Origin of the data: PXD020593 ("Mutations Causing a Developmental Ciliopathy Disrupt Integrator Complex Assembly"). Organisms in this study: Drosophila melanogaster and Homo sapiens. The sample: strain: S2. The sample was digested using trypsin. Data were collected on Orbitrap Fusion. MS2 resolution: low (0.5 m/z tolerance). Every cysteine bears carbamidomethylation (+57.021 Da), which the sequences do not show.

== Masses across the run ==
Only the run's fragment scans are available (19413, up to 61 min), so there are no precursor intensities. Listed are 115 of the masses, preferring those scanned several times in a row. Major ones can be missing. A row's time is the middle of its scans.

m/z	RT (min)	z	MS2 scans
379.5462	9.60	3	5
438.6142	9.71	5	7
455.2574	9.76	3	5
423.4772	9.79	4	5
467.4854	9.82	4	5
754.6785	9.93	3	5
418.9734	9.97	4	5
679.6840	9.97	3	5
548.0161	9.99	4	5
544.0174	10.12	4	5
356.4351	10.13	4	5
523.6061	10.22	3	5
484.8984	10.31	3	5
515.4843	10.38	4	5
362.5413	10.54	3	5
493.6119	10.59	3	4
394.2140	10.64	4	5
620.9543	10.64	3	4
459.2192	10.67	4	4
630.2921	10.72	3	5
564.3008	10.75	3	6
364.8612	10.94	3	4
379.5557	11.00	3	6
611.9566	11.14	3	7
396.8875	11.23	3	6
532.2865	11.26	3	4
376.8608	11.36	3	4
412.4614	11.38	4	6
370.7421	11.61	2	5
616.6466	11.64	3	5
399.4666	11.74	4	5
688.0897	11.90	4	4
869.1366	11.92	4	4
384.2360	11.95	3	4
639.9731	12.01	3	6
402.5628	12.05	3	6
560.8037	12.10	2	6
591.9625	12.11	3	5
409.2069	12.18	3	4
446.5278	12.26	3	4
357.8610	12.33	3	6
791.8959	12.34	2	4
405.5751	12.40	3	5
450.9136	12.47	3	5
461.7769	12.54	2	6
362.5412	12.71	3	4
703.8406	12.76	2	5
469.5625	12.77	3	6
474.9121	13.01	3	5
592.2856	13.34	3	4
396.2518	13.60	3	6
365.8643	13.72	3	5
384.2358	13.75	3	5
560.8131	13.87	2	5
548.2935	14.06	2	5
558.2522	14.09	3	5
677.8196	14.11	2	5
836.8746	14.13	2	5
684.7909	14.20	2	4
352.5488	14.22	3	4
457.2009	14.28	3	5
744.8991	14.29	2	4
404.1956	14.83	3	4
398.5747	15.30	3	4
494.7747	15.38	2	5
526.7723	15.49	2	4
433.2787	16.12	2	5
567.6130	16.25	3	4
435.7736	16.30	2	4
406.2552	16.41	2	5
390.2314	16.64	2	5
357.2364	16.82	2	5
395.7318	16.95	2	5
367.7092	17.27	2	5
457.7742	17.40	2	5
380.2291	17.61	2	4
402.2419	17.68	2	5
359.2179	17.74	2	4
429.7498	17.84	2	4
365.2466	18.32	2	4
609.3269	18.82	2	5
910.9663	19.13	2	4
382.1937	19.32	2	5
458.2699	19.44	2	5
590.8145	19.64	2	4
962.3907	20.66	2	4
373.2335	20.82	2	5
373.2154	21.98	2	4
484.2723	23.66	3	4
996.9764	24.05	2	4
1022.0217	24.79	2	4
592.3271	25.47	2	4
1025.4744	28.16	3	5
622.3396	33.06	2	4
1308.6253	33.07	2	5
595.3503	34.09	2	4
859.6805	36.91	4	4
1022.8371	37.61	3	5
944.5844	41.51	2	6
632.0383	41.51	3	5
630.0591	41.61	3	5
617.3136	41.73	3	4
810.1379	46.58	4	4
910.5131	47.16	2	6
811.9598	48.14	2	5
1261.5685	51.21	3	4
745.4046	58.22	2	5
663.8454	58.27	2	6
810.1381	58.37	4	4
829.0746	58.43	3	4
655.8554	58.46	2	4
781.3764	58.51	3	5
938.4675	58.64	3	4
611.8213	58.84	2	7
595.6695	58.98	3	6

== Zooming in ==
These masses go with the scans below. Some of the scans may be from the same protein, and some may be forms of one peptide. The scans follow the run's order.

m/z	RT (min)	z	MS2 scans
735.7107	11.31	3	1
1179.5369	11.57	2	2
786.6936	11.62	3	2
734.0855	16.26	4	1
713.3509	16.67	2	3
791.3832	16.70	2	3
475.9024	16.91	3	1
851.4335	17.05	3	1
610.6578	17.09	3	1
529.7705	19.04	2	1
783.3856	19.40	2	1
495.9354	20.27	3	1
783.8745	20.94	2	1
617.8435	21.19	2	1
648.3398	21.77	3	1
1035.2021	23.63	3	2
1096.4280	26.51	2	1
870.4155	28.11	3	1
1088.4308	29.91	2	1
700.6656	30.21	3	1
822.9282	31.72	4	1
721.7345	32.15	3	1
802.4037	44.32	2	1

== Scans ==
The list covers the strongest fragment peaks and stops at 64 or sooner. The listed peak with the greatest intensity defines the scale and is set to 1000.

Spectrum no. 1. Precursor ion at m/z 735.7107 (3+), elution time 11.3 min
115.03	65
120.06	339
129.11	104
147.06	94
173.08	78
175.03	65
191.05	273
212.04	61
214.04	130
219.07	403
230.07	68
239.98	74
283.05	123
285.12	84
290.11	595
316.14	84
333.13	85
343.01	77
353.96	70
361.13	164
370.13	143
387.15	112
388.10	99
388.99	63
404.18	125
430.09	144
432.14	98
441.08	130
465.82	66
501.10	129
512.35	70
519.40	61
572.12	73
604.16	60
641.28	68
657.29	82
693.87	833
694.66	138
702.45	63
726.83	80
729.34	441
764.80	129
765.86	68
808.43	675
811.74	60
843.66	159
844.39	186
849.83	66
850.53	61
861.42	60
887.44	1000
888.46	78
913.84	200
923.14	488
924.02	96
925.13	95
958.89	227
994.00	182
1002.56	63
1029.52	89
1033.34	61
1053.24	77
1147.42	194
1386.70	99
What it could be:
#1 FAAAASASAAPAAGGATEKKEEAK - firm, 99%
Source protein: Large ribosomal subunit protein uL10 (RpLP0, P19889)
Peaks accounted for: imm(F) (120.06), y1-H2O (129.11), y1 (147.06), a2 (191.05), b2 (219.07), b3 (290.11), a4 (333.13), b4-H2O (343.01), b4 (361.13), a5 (404.18), b5 (432.14), b6-H2O (501.10), b6 (519.40), b7-H2O (572.12), y5 (604.16), y14^2 (693.87), y15^2 (729.34), y16^2 (764.80), y17^2 (808.43), y7-NH3 or y18^2 (844.39), y7 (861.42), y19^2 (887.44), y20^2 (923.14), y21^2 (958.89), y22^2 (994.00), y23^2 (1029.52), y9 (1033.34), y11 (1147.42), y14 (1386.70)

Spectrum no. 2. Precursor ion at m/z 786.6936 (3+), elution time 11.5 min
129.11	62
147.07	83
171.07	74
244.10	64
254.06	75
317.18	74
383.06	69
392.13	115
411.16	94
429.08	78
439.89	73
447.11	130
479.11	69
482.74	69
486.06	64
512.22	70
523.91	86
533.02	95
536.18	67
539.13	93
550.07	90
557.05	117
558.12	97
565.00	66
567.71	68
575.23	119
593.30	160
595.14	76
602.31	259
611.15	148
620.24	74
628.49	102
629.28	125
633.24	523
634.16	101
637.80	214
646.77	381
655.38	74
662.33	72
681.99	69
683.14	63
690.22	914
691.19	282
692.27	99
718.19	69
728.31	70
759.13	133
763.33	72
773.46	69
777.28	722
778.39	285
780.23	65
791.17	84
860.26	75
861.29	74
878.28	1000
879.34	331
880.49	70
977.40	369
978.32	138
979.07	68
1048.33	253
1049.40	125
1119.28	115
What it could be:
#1 SSSGGAGASTGSGTSSAAVTSGPGSGSTK - firm, 99%
Source protein: Homeotic protein female sterile (fs(1)h, P13709)
Peaks accounted for: y1-H2O (129.11), y1 (147.07), b3-H2O (244.10), y4 (392.13), b6-H2O (429.08), b6 (447.11), y5 (479.11), b7-H2O (486.06), b14^2 (533.02), y6 (536.18), b8-H2O (557.05), b15-H2O^2 (567.71), b8 (575.23), b16-H2O^2 (611.15), b16^2 (620.24), y7 (633.24), y7+i (634.16), b17-H2O^2 (646.77), b9 (662.33), y8 (690.22), b10 (763.33), y9 (777.28), y9+i (778.39), b20^2 (791.17), y10-H2O (860.26), y10 (878.28), y10+i (879.34), y11 (977.40), y11+i (978.32), y12 (1048.33), y12+i (1049.40)

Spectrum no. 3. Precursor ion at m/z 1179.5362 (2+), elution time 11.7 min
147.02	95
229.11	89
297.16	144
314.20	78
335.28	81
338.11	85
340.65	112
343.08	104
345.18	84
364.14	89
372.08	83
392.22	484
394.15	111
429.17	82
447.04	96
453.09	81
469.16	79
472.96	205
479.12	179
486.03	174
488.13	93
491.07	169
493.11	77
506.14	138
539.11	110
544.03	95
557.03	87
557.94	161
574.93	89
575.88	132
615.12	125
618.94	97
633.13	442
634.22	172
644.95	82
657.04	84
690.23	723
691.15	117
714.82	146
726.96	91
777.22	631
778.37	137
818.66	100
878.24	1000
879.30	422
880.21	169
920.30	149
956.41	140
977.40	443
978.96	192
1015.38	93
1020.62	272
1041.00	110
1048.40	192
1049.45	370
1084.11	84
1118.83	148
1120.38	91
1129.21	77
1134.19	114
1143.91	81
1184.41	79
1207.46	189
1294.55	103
The same neutral mass as scan 2, at another charge and at about the same time. Shared peaks include scan 2's y4, y5, y7, y8, y9, y10, y11 and y12.
What it could be:
#1 SSSGGAGASTGSGTSSAAVTSGPGSGSTK - firm, 99%
Source protein: Homeotic protein female sterile (fs(1)h, P13709)
Peaks accounted for: y1 (147.02), y4 (392.22), b6 (447.04), y5 (479.12), b7-H2O (486.03), b8-H2O (557.03), y7 (633.13), y7+i (634.22), y8 (690.23), y8+i (691.15), y9 (777.22), y9+i (778.37), y10 (878.24), y10+i (879.30), y23^2 (956.41), y11 (977.40), y25^2 (1020.62), y12 (1048.40), y26^2 (1049.45)

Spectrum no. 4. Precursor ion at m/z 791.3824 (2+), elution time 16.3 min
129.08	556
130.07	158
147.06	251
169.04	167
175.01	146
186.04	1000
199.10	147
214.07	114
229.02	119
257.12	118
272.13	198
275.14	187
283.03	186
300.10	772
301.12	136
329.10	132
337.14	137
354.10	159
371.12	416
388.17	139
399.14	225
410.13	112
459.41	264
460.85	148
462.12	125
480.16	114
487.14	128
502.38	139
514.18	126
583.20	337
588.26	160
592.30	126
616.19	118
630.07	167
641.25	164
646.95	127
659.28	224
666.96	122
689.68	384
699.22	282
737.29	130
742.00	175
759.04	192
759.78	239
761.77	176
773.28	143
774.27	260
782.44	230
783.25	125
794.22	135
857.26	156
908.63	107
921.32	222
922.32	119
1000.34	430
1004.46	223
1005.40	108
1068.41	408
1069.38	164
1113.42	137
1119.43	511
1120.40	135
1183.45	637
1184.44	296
What it could be:
#1 ANNVDFM[Oxidation]DAEALKK - firm, 99%
Source protein: Large ribosomal subunit protein uL1 (RpL10Ab, Q9VTP4)
Peaks accounted for: y1-H2O (129.08), y1 (147.06), b2-NH3 (169.04), b2 (186.04), y2-H2O (257.12), a3 (272.13), y2 (275.14), b3-NH3 (283.03), b3 (300.10), a4 or y3-NH3 (371.12), y3 (388.17), b4 (399.14), y4 (459.41), b5 (514.18), y5 (588.26), y10^2 (592.30), y6 (659.28), y7 (774.27), precursor-H2O^2 (782.44), y8 (921.32), y8+i (922.32), y9 (1068.41), y9+i (1069.38), y10 (1183.45), y10+i (1184.44)

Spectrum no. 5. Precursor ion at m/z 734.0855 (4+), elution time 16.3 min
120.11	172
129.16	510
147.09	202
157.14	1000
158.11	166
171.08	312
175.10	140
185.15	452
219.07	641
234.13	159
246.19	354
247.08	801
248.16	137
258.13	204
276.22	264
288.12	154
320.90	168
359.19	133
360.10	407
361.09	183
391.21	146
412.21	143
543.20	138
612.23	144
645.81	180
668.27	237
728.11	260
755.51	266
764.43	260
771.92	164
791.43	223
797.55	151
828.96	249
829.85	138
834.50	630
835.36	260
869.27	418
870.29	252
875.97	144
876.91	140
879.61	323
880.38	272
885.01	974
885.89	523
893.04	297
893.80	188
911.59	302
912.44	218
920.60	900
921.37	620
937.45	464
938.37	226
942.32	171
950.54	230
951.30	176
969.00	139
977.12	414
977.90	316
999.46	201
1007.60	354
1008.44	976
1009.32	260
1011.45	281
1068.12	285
What it could be:
#1 KKPSQVMNFDSEEEDTAKPMSYDEK - firm, 99%
Source protein: Homeotic protein female sterile (fs(1)h, P13709)
Peaks accounted for: imm(F) (120.11), b2^2 or y1-H2O (129.16), y1 (147.09), y2-H2O (258.13), y2 (276.22), y3 (391.21), b6 (668.27), y13^2 (771.92), y7 (869.27), y7+i (870.29), y16^2 (937.45), b17^2 (969.00), y18^2 (1068.12)

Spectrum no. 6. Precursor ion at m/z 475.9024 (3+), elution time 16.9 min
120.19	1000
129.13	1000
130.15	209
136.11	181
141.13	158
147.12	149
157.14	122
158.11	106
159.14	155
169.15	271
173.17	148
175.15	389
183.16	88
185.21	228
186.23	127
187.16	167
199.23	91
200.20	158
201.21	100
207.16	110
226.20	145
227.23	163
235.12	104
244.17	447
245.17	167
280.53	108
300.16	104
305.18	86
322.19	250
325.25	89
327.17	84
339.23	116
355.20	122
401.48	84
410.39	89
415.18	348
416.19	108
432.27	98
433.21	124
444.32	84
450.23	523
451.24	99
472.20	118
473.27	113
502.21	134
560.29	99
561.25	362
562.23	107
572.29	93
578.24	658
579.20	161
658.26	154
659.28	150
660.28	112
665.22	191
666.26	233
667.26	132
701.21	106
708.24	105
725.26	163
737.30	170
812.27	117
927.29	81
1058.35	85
What it could be:
#1 AKPAMDSFQQFR - firm, 99%
Source protein: Homeotic protein female sterile (fs(1)h, P13709)
Peaks accounted for: imm(F) (120.19), y1-H2O (157.14), y1 (175.15), b2 (200.20), y2-NH3 (305.18), y2 (322.19), y3-H2O (432.27), y3-NH3 (433.21), y3 (450.23), y3+i (451.24), y4-H2O (560.29), y4-NH3 (561.25), y4-NH3+i (562.23), y4 (578.24), y4+i (579.20), y5 (725.26)

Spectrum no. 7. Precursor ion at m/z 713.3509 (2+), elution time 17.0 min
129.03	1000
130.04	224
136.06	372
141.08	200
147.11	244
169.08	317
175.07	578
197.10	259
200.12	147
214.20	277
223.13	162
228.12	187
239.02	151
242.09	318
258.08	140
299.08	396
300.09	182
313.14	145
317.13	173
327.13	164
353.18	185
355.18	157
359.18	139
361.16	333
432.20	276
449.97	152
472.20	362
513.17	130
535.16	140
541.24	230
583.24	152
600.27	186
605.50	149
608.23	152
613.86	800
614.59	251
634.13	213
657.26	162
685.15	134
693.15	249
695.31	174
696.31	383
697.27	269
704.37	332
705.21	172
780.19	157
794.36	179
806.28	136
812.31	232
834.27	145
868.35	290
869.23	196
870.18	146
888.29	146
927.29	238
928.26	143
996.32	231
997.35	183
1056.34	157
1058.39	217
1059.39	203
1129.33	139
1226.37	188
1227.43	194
What it could be:
#1 AKPAMDSFQQFR - firm, 99%
Source protein: Homeotic protein female sterile (fs(1)h, P13709)
Peaks accounted for: y1 (175.07), b2 (200.12), y3-H2O (432.20), y10^2 (613.86), precursor-H2O^2 (704.37), y6-H2O (794.36), y6 (812.31), y7 (927.29), y7+i (928.26), y8 (1058.39), y9 (1129.33), y10 (1226.37)

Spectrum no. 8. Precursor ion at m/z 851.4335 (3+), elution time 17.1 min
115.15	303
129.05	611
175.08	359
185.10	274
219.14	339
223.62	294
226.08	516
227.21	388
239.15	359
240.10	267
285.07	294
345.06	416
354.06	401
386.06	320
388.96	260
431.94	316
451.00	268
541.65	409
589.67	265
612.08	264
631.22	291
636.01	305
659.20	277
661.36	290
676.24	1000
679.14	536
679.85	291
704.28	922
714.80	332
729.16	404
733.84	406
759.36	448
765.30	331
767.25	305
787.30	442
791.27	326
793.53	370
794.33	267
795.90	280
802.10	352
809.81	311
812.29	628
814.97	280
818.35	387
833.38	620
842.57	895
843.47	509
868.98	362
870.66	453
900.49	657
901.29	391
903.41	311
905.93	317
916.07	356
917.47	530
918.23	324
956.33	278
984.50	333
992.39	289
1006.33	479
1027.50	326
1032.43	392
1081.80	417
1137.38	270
What it could be: unknown

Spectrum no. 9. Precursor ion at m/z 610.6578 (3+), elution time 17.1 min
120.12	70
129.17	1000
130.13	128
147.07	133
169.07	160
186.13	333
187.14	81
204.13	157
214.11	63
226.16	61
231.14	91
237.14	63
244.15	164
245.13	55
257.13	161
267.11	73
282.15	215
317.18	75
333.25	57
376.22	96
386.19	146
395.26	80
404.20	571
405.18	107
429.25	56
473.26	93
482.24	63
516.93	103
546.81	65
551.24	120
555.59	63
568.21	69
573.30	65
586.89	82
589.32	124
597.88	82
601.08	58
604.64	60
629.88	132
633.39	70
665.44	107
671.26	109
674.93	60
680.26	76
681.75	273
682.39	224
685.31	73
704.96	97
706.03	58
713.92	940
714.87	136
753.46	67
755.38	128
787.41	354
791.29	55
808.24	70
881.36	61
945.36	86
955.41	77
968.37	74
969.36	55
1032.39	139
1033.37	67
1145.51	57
What it could be:
#1 AGKFPALLSHQESM[Oxidation]IGK - firm, 99%
Source protein: Large ribosomal subunit protein uL1 (RpL10Ab, Q9VTP4)
Peaks accounted for: imm(F) (120.12), y1 (147.07), y2-H2O (186.13), y2 (204.13), b3 (257.13), y3 (317.18), a4 (376.22), b4-H2O (386.19), b4 (404.20), b4+i (405.18), y8^2 or a5 (473.26), y9^2 (516.93), y5 (551.24), y10^2 (573.30), precursor-H2O^3 (604.64), y11^2 (629.88), y12^2 (665.44), b13-H2O^2 (674.93), y6 (680.26), b7 (685.31), y13-H2O^2 (704.96), y13^2 (713.92), y14^2 (787.41), y7-NH3 (791.29), y7 (808.24), y8 (945.36), y9 (1032.39), y9+i (1033.37), y10 (1145.51)

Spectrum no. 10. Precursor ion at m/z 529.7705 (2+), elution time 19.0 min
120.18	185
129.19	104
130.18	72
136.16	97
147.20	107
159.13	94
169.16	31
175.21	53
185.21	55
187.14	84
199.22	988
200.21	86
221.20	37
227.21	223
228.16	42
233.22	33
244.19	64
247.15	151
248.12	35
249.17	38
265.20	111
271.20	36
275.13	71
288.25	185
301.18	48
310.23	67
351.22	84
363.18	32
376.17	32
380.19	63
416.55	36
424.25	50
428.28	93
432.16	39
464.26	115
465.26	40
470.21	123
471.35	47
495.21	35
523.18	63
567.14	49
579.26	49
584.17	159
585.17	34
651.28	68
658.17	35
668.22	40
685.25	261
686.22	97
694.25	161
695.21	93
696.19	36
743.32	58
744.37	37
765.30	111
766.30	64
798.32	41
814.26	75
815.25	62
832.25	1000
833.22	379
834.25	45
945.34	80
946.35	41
What it could be:
#1 LIFTNCYK - firm, 99%
Source protein: Homeotic protein female sterile (fs(1)h, P13709)
Peaks accounted for: imm(F) (120.18), y1-H2O (129.19), imm(Y) (136.16), y1 (147.20), a2 (199.22), b2 (227.21), y2 (310.23), y7-H2O^2 (464.26), y3 (470.21), y3+i (471.35), y4-NH3 (567.14), y4 (584.17), y4+i (585.17), y5-NH3 (668.22), y5 (685.25), y5+i (686.22), y6-H2O (814.26), y6 (832.25), y6+i (833.22), y7 (945.34), y7+i (946.35)

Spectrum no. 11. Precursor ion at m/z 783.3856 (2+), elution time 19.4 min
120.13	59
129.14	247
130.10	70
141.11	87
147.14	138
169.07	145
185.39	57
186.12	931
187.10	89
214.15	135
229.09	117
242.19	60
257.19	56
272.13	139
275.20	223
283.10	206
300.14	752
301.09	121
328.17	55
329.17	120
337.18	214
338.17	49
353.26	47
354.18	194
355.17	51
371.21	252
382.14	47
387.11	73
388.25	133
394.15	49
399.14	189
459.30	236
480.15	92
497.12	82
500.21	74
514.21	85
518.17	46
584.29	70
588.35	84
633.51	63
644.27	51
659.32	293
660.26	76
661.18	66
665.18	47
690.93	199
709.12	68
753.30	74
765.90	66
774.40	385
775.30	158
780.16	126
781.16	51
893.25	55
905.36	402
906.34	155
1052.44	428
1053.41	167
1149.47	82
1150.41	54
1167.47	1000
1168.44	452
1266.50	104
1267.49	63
Relative to scan 4, the neutral mass is about 15.99 Da lighter. The peaks in common include scan 4's b4, b5, y1, y2, y3, y4, y5 and y6. Shifted by that mass, divided by the ion's charge: scan 4's y8 to 905.36, y9 to 1052.44, y10 to 1167.47, y10^2 to 584.29.
What it could be:
#1 ANNVDFMDAEALKK - firm, 99%
Source protein: Large ribosomal subunit protein uL1 (RpL10Ab, Q9VTP4)
Peaks accounted for: imm(F) (120.13), y1-H2O (129.14), y1 (147.14), b2-NH3 (169.07), b2 (186.12), y2-H2O (257.19), a3 (272.13), y2 (275.20), b3-NH3 (283.10), b3 (300.14), a4 or y3-NH3 (371.21), b4-NH3 (382.14), y3 (388.25), b4 (399.14), y4 (459.30), b5-NH3 (497.12), b5 (514.21), y10^2 (584.29), y5 (588.35), b6-NH3 (644.27), y6 (659.32), y6+i (660.26), y12^2 (690.93), y8 (905.36), y8+i (906.34), y9 (1052.44), y9+i (1053.41), y10-H2O (1149.47), y10 (1167.47), y10+i (1168.44), y11 (1266.50), y11+i (1267.49)

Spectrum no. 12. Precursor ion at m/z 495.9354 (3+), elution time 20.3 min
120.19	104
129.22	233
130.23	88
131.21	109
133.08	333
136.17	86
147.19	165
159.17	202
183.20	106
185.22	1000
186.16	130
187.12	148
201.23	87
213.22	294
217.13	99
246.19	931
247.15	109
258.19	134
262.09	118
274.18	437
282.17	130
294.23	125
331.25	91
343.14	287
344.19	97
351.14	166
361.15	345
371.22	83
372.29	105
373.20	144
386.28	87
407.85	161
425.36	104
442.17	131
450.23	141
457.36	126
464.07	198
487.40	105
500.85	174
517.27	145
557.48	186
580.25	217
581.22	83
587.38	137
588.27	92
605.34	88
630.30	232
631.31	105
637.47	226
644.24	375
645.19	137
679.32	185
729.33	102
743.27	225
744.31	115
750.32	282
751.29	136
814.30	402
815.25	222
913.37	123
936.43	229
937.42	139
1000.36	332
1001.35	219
What it could be:
#1 VLCLSVAVGHVGM[Oxidation]K - firm, 99%
Source protein: Large ribosomal subunit protein uL1 (RpL10Ab, Q9VTP4)
Peaks accounted for: y5^2 or y2 (294.23), y3 (351.14), y7^2 or b7^2 (372.29), y8^2 (407.85), b9^2 or y4 (450.23), y9^2 (457.36), y10^2 (500.85), y11^2 (557.48), y12^2 (637.47), y6 (644.24), y6+i (645.19), y7 or b7 (743.27), y8 (814.30), y8+i (815.25), y9 (913.37), y10 (1000.36), y10+i (1001.35)

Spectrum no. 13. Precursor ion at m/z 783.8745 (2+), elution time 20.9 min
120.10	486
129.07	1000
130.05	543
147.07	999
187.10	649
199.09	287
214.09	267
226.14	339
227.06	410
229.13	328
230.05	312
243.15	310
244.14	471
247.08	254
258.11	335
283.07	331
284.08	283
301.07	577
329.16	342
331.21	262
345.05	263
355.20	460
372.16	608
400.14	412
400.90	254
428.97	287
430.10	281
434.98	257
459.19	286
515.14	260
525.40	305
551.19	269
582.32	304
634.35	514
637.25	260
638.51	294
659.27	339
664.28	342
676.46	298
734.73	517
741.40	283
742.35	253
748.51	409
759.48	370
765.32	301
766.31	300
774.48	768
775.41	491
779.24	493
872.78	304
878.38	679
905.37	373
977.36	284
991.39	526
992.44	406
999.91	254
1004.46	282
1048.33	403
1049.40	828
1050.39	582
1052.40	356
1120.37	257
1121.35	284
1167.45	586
Compared with scan 11, the neutral mass is about 0.98 Da heavier. Recurring here: scan 11's y1, y4, y6, y8, y9 and y10.
What it could be:
#1 AN[Deamidated]NVDFMDAEALKK - good, 95%
Source protein: Large ribosomal subunit protein uL1 (RpL10Ab, Q9VTP4)
Peaks accounted for: imm(F) (120.10), y1-H2O (129.07), y1 (147.07), b2 (187.10), b3-H2O (283.07), b3 (301.07), b4 (400.14), y4 (459.19), b5 (515.14), y6 (659.27), y13^2 (748.51), y7 (774.48), y7+i (775.41), y8 (905.37), y9 (1052.40), y10 (1167.45)

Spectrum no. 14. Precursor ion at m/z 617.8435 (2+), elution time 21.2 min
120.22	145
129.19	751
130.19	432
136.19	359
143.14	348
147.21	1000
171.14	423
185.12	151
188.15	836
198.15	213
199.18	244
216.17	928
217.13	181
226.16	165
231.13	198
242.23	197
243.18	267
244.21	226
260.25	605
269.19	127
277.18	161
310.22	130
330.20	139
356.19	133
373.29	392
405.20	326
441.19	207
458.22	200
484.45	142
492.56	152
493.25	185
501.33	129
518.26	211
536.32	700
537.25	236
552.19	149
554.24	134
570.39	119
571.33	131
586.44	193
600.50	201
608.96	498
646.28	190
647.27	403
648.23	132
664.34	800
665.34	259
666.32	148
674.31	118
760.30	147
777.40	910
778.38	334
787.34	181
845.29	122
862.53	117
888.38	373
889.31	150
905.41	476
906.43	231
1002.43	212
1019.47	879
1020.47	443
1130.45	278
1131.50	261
What it could be:
#1 NTNQLQYLIK - firm, 99%
Source protein: Homeotic protein female sterile (fs(1)h, P13709)
Peaks accounted for: y1-H2O (129.19), imm(Y) (136.19), y1 (147.21), a2 (188.15), b2-H2O (198.15), b2-NH3 (199.18), b2 (216.17), y2-H2O (242.23), y2-NH3 (243.18), y2 (260.25), b3 (330.20), y3-NH3 (356.19), y3 (373.29), b4-NH3 (441.19), b4 (458.22), y4-H2O (518.26), y4 (536.32), y4+i (537.25), b5-NH3 (554.24), b5 (571.33), precursor-H2O^2 (608.96), y5 (664.34), y5+i (665.34), y6 (777.40), y6+i (778.38), b7-NH3 (845.29), b7 (862.53), y7 (905.41), y7+i (906.43), y8 (1019.47), y8+i (1020.47)

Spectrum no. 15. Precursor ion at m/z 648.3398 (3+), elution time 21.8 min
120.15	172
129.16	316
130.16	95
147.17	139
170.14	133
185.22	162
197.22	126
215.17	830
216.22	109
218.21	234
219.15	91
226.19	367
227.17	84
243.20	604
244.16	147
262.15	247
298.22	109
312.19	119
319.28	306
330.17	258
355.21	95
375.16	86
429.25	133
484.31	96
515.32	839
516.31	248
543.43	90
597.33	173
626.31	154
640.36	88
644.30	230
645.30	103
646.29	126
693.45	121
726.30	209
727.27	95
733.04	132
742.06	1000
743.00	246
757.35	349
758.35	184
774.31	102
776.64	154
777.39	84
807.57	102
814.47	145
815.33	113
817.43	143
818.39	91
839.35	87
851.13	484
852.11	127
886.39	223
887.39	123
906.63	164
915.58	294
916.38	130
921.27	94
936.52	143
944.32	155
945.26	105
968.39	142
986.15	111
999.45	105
What it could be:
#1 IESMPKEELELEPVTAK - firm, 99%
Source protein: Homeotic protein female sterile (fs(1)h, P13709)
Peaks accounted for: y1-H2O (129.16), y1 (147.17), a2 (215.17), y2 (218.21), b2 (243.20), b3-H2O (312.19), y3 (319.28), b3 (330.17), y5 (515.32), y5+i (516.31), y6-H2O (626.31), y6 (644.30), y6+i (645.30), y12^2 (693.45), y13^2 (742.06), y7 (757.35), y7+i (758.35), y14^2 (807.57), y15^2 (851.13), y8 (886.39), y8+i (887.39), y16^2 (915.58), b8 (944.32), b8+i (945.26), y9 (999.45)

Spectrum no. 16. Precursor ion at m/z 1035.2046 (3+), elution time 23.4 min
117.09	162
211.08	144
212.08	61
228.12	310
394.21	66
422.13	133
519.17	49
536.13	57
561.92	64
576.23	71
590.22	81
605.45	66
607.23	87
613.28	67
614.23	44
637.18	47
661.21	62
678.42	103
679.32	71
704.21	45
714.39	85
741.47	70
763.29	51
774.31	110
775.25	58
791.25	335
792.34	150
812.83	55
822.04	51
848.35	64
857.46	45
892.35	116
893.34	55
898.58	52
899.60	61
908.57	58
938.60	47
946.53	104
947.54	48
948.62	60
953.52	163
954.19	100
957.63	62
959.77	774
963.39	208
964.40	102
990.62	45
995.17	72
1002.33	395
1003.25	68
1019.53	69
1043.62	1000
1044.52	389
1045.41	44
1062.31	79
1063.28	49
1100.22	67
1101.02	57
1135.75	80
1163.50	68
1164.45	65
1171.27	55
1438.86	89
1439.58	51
What it could be:
#1 VQPGGPINAALPPHSFAGGTATVATSQSSGGIR - firm, 99%
Source protein: Homeotic protein female sterile (fs(1)h, P13709)
Peaks accounted for: b2-NH3 (211.08), b2 (228.12), b5-NH3 (422.13), b6-NH3 (519.17), b6 (536.13), y6 (576.23), y7 (704.21), b8 (763.29), y8-NH3 (774.31), y8-NH3+i (775.25), y8 (791.25), y9 (892.35), y9+i (893.34), y20^2 (946.53), y31-H2O^3 (953.52), y31^3 (959.77), y10 (963.39), y10+i (964.40), y21^2 (995.17), y32^3 (1002.33), y22^2 (1043.62), y23^2 (1100.22), y24^2 (1135.75), y12 (1163.50), y25^2 (1171.27), y31^2 (1438.86)

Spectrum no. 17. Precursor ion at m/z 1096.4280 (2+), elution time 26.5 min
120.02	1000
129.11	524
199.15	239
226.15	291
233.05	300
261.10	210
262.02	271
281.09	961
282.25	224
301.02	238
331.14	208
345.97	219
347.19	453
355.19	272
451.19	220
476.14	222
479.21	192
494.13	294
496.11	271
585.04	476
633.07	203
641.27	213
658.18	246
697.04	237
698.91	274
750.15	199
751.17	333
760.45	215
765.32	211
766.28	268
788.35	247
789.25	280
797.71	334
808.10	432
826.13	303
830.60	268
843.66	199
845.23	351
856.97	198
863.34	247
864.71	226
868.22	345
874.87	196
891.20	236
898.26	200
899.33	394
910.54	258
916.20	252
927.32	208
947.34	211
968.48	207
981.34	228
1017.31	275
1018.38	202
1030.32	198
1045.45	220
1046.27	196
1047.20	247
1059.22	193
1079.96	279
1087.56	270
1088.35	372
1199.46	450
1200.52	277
What it could be:
#1 KPESESEEEDDDM[Oxidation]GFGLFD - firm, 99%
Source protein: Large ribosomal subunit protein uL10 (RpLP0, P19889)
Peaks accounted for: imm(F) (120.02), b2 (226.15), y2 (281.09), b3 (355.19), y4 (451.19), b6-NH3 (641.27), b6 (658.18), b14^2 (797.71), b8-H2O (898.26), b8-NH3 or y8-H2O (899.33), b8 (916.20), b9 (1045.45), precursor-H2O^2 (1087.56), precursor-NH3^2 (1088.35)

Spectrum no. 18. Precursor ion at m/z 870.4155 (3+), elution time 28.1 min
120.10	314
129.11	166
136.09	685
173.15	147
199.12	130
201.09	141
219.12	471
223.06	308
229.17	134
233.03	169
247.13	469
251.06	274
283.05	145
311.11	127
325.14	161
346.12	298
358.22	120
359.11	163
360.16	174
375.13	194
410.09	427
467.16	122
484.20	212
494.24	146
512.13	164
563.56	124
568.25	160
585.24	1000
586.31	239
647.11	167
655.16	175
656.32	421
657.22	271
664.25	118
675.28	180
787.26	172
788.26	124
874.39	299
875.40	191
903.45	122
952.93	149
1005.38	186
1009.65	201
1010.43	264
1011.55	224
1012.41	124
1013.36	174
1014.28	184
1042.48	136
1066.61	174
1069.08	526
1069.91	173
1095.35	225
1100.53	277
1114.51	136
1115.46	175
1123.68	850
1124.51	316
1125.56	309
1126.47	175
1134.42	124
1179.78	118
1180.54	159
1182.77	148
What it could be:
#1 YSIGGLDLNRGDDVEMSMAPLNNK - firm, 99%
Source protein: LD25519p (CG18259, A9UN96)
Peaks accounted for: imm(Y) (136.09), a2 (223.06), b2-H2O (233.03), b2 (251.06), b3-H2O (346.12), y3 (375.13), y5-NH3 or y10^2 (568.25), y5 (585.24), y5+i (586.31), y6 (656.32), y12^2 (675.28), y7 or y22^3 (787.26), y8 (874.39), y8+i (875.40), y17^2 (952.93), y9 (1005.38), y18^2 (1010.43), y19^2 (1066.61), y21^2 (1123.68), y10 (1134.42), y22^2 (1180.54)

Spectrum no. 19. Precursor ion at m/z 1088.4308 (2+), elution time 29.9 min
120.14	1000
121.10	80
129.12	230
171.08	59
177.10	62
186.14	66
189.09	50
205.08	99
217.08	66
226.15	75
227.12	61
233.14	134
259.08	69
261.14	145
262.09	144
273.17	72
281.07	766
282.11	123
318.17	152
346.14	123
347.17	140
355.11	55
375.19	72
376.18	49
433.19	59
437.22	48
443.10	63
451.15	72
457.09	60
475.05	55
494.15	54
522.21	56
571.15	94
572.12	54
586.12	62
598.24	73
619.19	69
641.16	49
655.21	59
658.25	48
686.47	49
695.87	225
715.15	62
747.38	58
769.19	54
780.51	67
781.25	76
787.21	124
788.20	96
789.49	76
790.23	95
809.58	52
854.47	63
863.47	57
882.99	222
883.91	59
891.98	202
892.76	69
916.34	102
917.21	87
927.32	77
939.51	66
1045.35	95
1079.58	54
Relative to scan 17, this peptide measures about 15.99 Da lighter. The peaks in common include that scan's b2, b3, b6, b8, b9, y2 and y4.
What it could be:
#1 KPESESEEEDDDMGFGLFD - firm, 99%
Source protein: Large ribosomal subunit protein uL10 (RpLP0, P19889)
Peaks accounted for: imm(F) (120.14), b2 (226.15), y2 (281.07), b3 (355.11), y4-H2O (433.19), y4 (451.15), b5 (571.15), y5 (598.24), b6-NH3 (641.16), y6 (655.21), b6 (658.25), b12^2 (695.87), b7 (787.21), b16^2 (891.98), b8 (916.34), b9 (1045.35)

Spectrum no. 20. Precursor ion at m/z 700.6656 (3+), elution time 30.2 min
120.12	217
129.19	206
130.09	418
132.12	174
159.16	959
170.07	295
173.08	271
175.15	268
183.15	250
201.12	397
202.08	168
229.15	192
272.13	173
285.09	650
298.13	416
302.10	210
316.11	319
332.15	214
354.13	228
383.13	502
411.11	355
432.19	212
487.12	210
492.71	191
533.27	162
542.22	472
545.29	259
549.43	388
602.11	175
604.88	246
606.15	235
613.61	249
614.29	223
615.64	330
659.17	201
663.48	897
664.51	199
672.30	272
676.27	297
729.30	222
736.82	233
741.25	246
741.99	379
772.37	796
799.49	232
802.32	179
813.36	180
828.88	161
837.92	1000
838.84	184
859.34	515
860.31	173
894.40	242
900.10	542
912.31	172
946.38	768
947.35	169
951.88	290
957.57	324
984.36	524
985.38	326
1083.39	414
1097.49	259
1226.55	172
What it could be:
#1 WDSDDGVVELGNHMLSGLR - firm, 99%
Source protein: LD25519p (CG18259, A9UN96)
Peaks accounted for: imm(W) (159.16), y3^2 (173.08), y1 (175.15), b2 (302.10), y4 (432.19), y9^2 (492.71), y5 (545.29), y10^2 (549.43), y11-H2O^2 (604.88), y11^2 (613.61), y12^2 (663.48), y6 or b6 (676.27), y14^2 (741.25), y7 (813.36), y17^2 (900.10), y18^2 (957.57), y9 (984.36), y9+i (985.38), y10 (1097.49), y11 (1226.55)

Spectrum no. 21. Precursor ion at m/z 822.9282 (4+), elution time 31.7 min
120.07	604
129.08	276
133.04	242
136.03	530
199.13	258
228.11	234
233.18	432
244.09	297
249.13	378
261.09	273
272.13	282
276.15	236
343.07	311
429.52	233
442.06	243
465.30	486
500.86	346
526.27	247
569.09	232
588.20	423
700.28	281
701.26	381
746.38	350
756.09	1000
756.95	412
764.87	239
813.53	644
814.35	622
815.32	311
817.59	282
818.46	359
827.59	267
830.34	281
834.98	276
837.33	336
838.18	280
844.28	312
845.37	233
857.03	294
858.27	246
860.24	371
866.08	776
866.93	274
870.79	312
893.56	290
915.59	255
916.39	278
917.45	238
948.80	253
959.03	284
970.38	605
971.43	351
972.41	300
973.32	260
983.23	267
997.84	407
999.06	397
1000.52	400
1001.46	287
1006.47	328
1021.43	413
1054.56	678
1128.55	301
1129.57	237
What it could be:
#1 FQQGVANLAAVCLSVGYPTIASAPHSIANGFK - good, 90%
Source protein: Large ribosomal subunit protein uL10 (RpLP0, P19889)
Peaks accounted for: imm(F) (120.07), y1-H2O (129.08), imm(Y) (136.03), y4^2 (233.18), b2 (276.15), y4 (465.30), y15^2 (756.09), precursor-H2O^4 (818.46), y16^2 (837.33), y17-H2O^2 (857.03), y17^2 (866.08), y18^2 (915.59), y19^2 (959.03), y9 (970.38), y9+i (971.43), b10 (1000.52), b10+i (1001.46), y11 (1128.55), y11+i (1129.57)

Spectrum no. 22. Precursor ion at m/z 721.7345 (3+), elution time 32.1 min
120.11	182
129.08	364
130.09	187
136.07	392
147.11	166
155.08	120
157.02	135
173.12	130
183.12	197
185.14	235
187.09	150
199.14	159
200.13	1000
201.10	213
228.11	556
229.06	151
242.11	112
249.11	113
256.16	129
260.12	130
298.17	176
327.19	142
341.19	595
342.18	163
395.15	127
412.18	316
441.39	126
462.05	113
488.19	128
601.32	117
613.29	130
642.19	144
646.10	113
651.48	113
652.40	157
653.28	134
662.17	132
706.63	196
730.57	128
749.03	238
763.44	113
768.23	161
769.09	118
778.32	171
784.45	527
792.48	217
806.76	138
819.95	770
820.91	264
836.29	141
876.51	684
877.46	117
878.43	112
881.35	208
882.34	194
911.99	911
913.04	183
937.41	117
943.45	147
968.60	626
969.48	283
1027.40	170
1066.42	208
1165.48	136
What it could be:
#1 NLLAIAATTEVEFKEATTIK - firm, 99%
Source protein: Large ribosomal subunit protein uL10 (RpLP0, P19889)
Peaks accounted for: imm(F) (120.11), y1-H2O (129.08), y1 (147.11), a2 (200.13), b2 (228.11), y2-H2O (242.11), y2 (260.12), b3 (341.19), b4-NH3 (395.15), b4 (412.18), y18^3 (646.10), y6 (662.17), y13^2 (749.03), b8 (768.23), y14^2 (784.45), y15^2 (819.95), y16^2 (876.51), y17^2 (911.99), y8 (937.41), y18^2 (968.60), y9 (1066.42), y10 (1165.48)

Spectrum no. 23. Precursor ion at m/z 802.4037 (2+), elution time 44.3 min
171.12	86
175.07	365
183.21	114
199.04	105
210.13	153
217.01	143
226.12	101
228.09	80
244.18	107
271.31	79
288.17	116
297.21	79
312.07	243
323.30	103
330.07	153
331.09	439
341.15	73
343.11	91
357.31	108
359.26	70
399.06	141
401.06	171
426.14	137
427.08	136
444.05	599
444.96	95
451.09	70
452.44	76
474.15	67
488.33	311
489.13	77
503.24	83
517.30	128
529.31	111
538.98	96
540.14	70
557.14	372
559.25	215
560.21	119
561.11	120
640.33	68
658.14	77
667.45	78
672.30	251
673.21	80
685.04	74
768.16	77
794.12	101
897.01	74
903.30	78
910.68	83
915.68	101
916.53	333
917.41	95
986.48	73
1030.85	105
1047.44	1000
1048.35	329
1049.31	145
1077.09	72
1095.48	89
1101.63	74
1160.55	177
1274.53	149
What it could be:
#1 LNM[Oxidation]QGAEERDIRR - fair, 80%
Source protein: Zinc finger protein 502 (ZNF502, Q8TBZ5, Homo sapiens), if the peptide is right
Peaks accounted for: y1 (175.07), b2-H2O (210.13), b2 (228.09), y2 (331.09), y3-H2O (426.14), y3 (444.05), y3+i (444.96), b4 (503.24), y4 (559.25), y9 (1101.63), b10 (1160.55)

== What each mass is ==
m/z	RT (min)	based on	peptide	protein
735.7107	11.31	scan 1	FAAAASASAAPAAGGATEKKEEAK	RpLP0
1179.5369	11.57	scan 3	SSSGGAGASTGSGTSSAAVTSGPGSGSTK	fs(1)h
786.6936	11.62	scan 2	SSSGGAGASTGSGTSSAAVTSGPGSGSTK	fs(1)h
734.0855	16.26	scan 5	KKPSQVMNFDSEEEDTAKPMSYDEK	fs(1)h
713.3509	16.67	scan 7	AKPAMDSFQQFR	fs(1)h
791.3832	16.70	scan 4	ANNVDFM[Oxidation]DAEALKK	RpL10Ab
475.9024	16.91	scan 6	AKPAMDSFQQFR	fs(1)h
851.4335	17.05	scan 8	no label	-
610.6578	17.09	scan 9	AGKFPALLSHQESM[Oxidation]IGK	RpL10Ab
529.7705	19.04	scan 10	LIFTNCYK	fs(1)h
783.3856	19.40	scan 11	ANNVDFMDAEALKK	RpL10Ab
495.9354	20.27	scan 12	VLCLSVAVGHVGM[Oxidation]K	RpL10Ab
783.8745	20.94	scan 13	AN[Deamidated]NVDFMDAEALKK	RpL10Ab
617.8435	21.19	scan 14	NTNQLQYLIK	fs(1)h
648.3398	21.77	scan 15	IESMPKEELELEPVTAK	fs(1)h
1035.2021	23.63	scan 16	VQPGGPINAALPPHSFAGGTATVATSQSSGGIR	fs(1)h
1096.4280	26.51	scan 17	KPESESEEEDDDM[Oxidation]GFGLFD	RpLP0
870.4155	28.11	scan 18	YSIGGLDLNRGDDVEMSMAPLNNK	LD25519p (A9UN96)
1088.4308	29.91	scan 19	KPESESEEEDDDMGFGLFD	RpLP0
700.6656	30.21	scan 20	WDSDDGVVELGNHMLSGLR	LD25519p (A9UN96)
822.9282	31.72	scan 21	FQQGVANLAAVCLSVGYPTIASAPHSIANGFK	RpLP0
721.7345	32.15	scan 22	NLLAIAATTEVEFKEATTIK	RpLP0
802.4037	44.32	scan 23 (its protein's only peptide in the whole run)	LNM[Oxidation]QGAEERDIRR (uncertain)	ZNF502, if the peptide is right (rests on one peptide)

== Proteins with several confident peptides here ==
- Scans 1, 17, 19, 21 and 22: 4 peptides of Large ribosomal subunit protein uL10 (RpLP0, P19889). These scans cover residues 215-266 and 275-317 of its 317 residues.
- Scans 2, 3, 5, 6, 7, 10, 14, 15 and 16: 7 peptides of Homeotic protein female sterile (fs(1)h, P13709). These scans cover residues 35-44, 137-153, 167-195, 551-558, 933-957, 1237-1269 and 1667-1678 of its 2038 residues.
- Scans 4, 9, 11, 12 and 13: 3 peptides of Large ribosomal subunit protein uL1 (RpL10Ab, Q9VTP4). These scans cover residues 79-92, 131-147 and 162-175 of its 217 residues.
- Scans 18 and 20: 2 peptides of LD25519p (CG18259, A9UN96). These scans cover residues 152-170 and 219-242 of its 474 residues.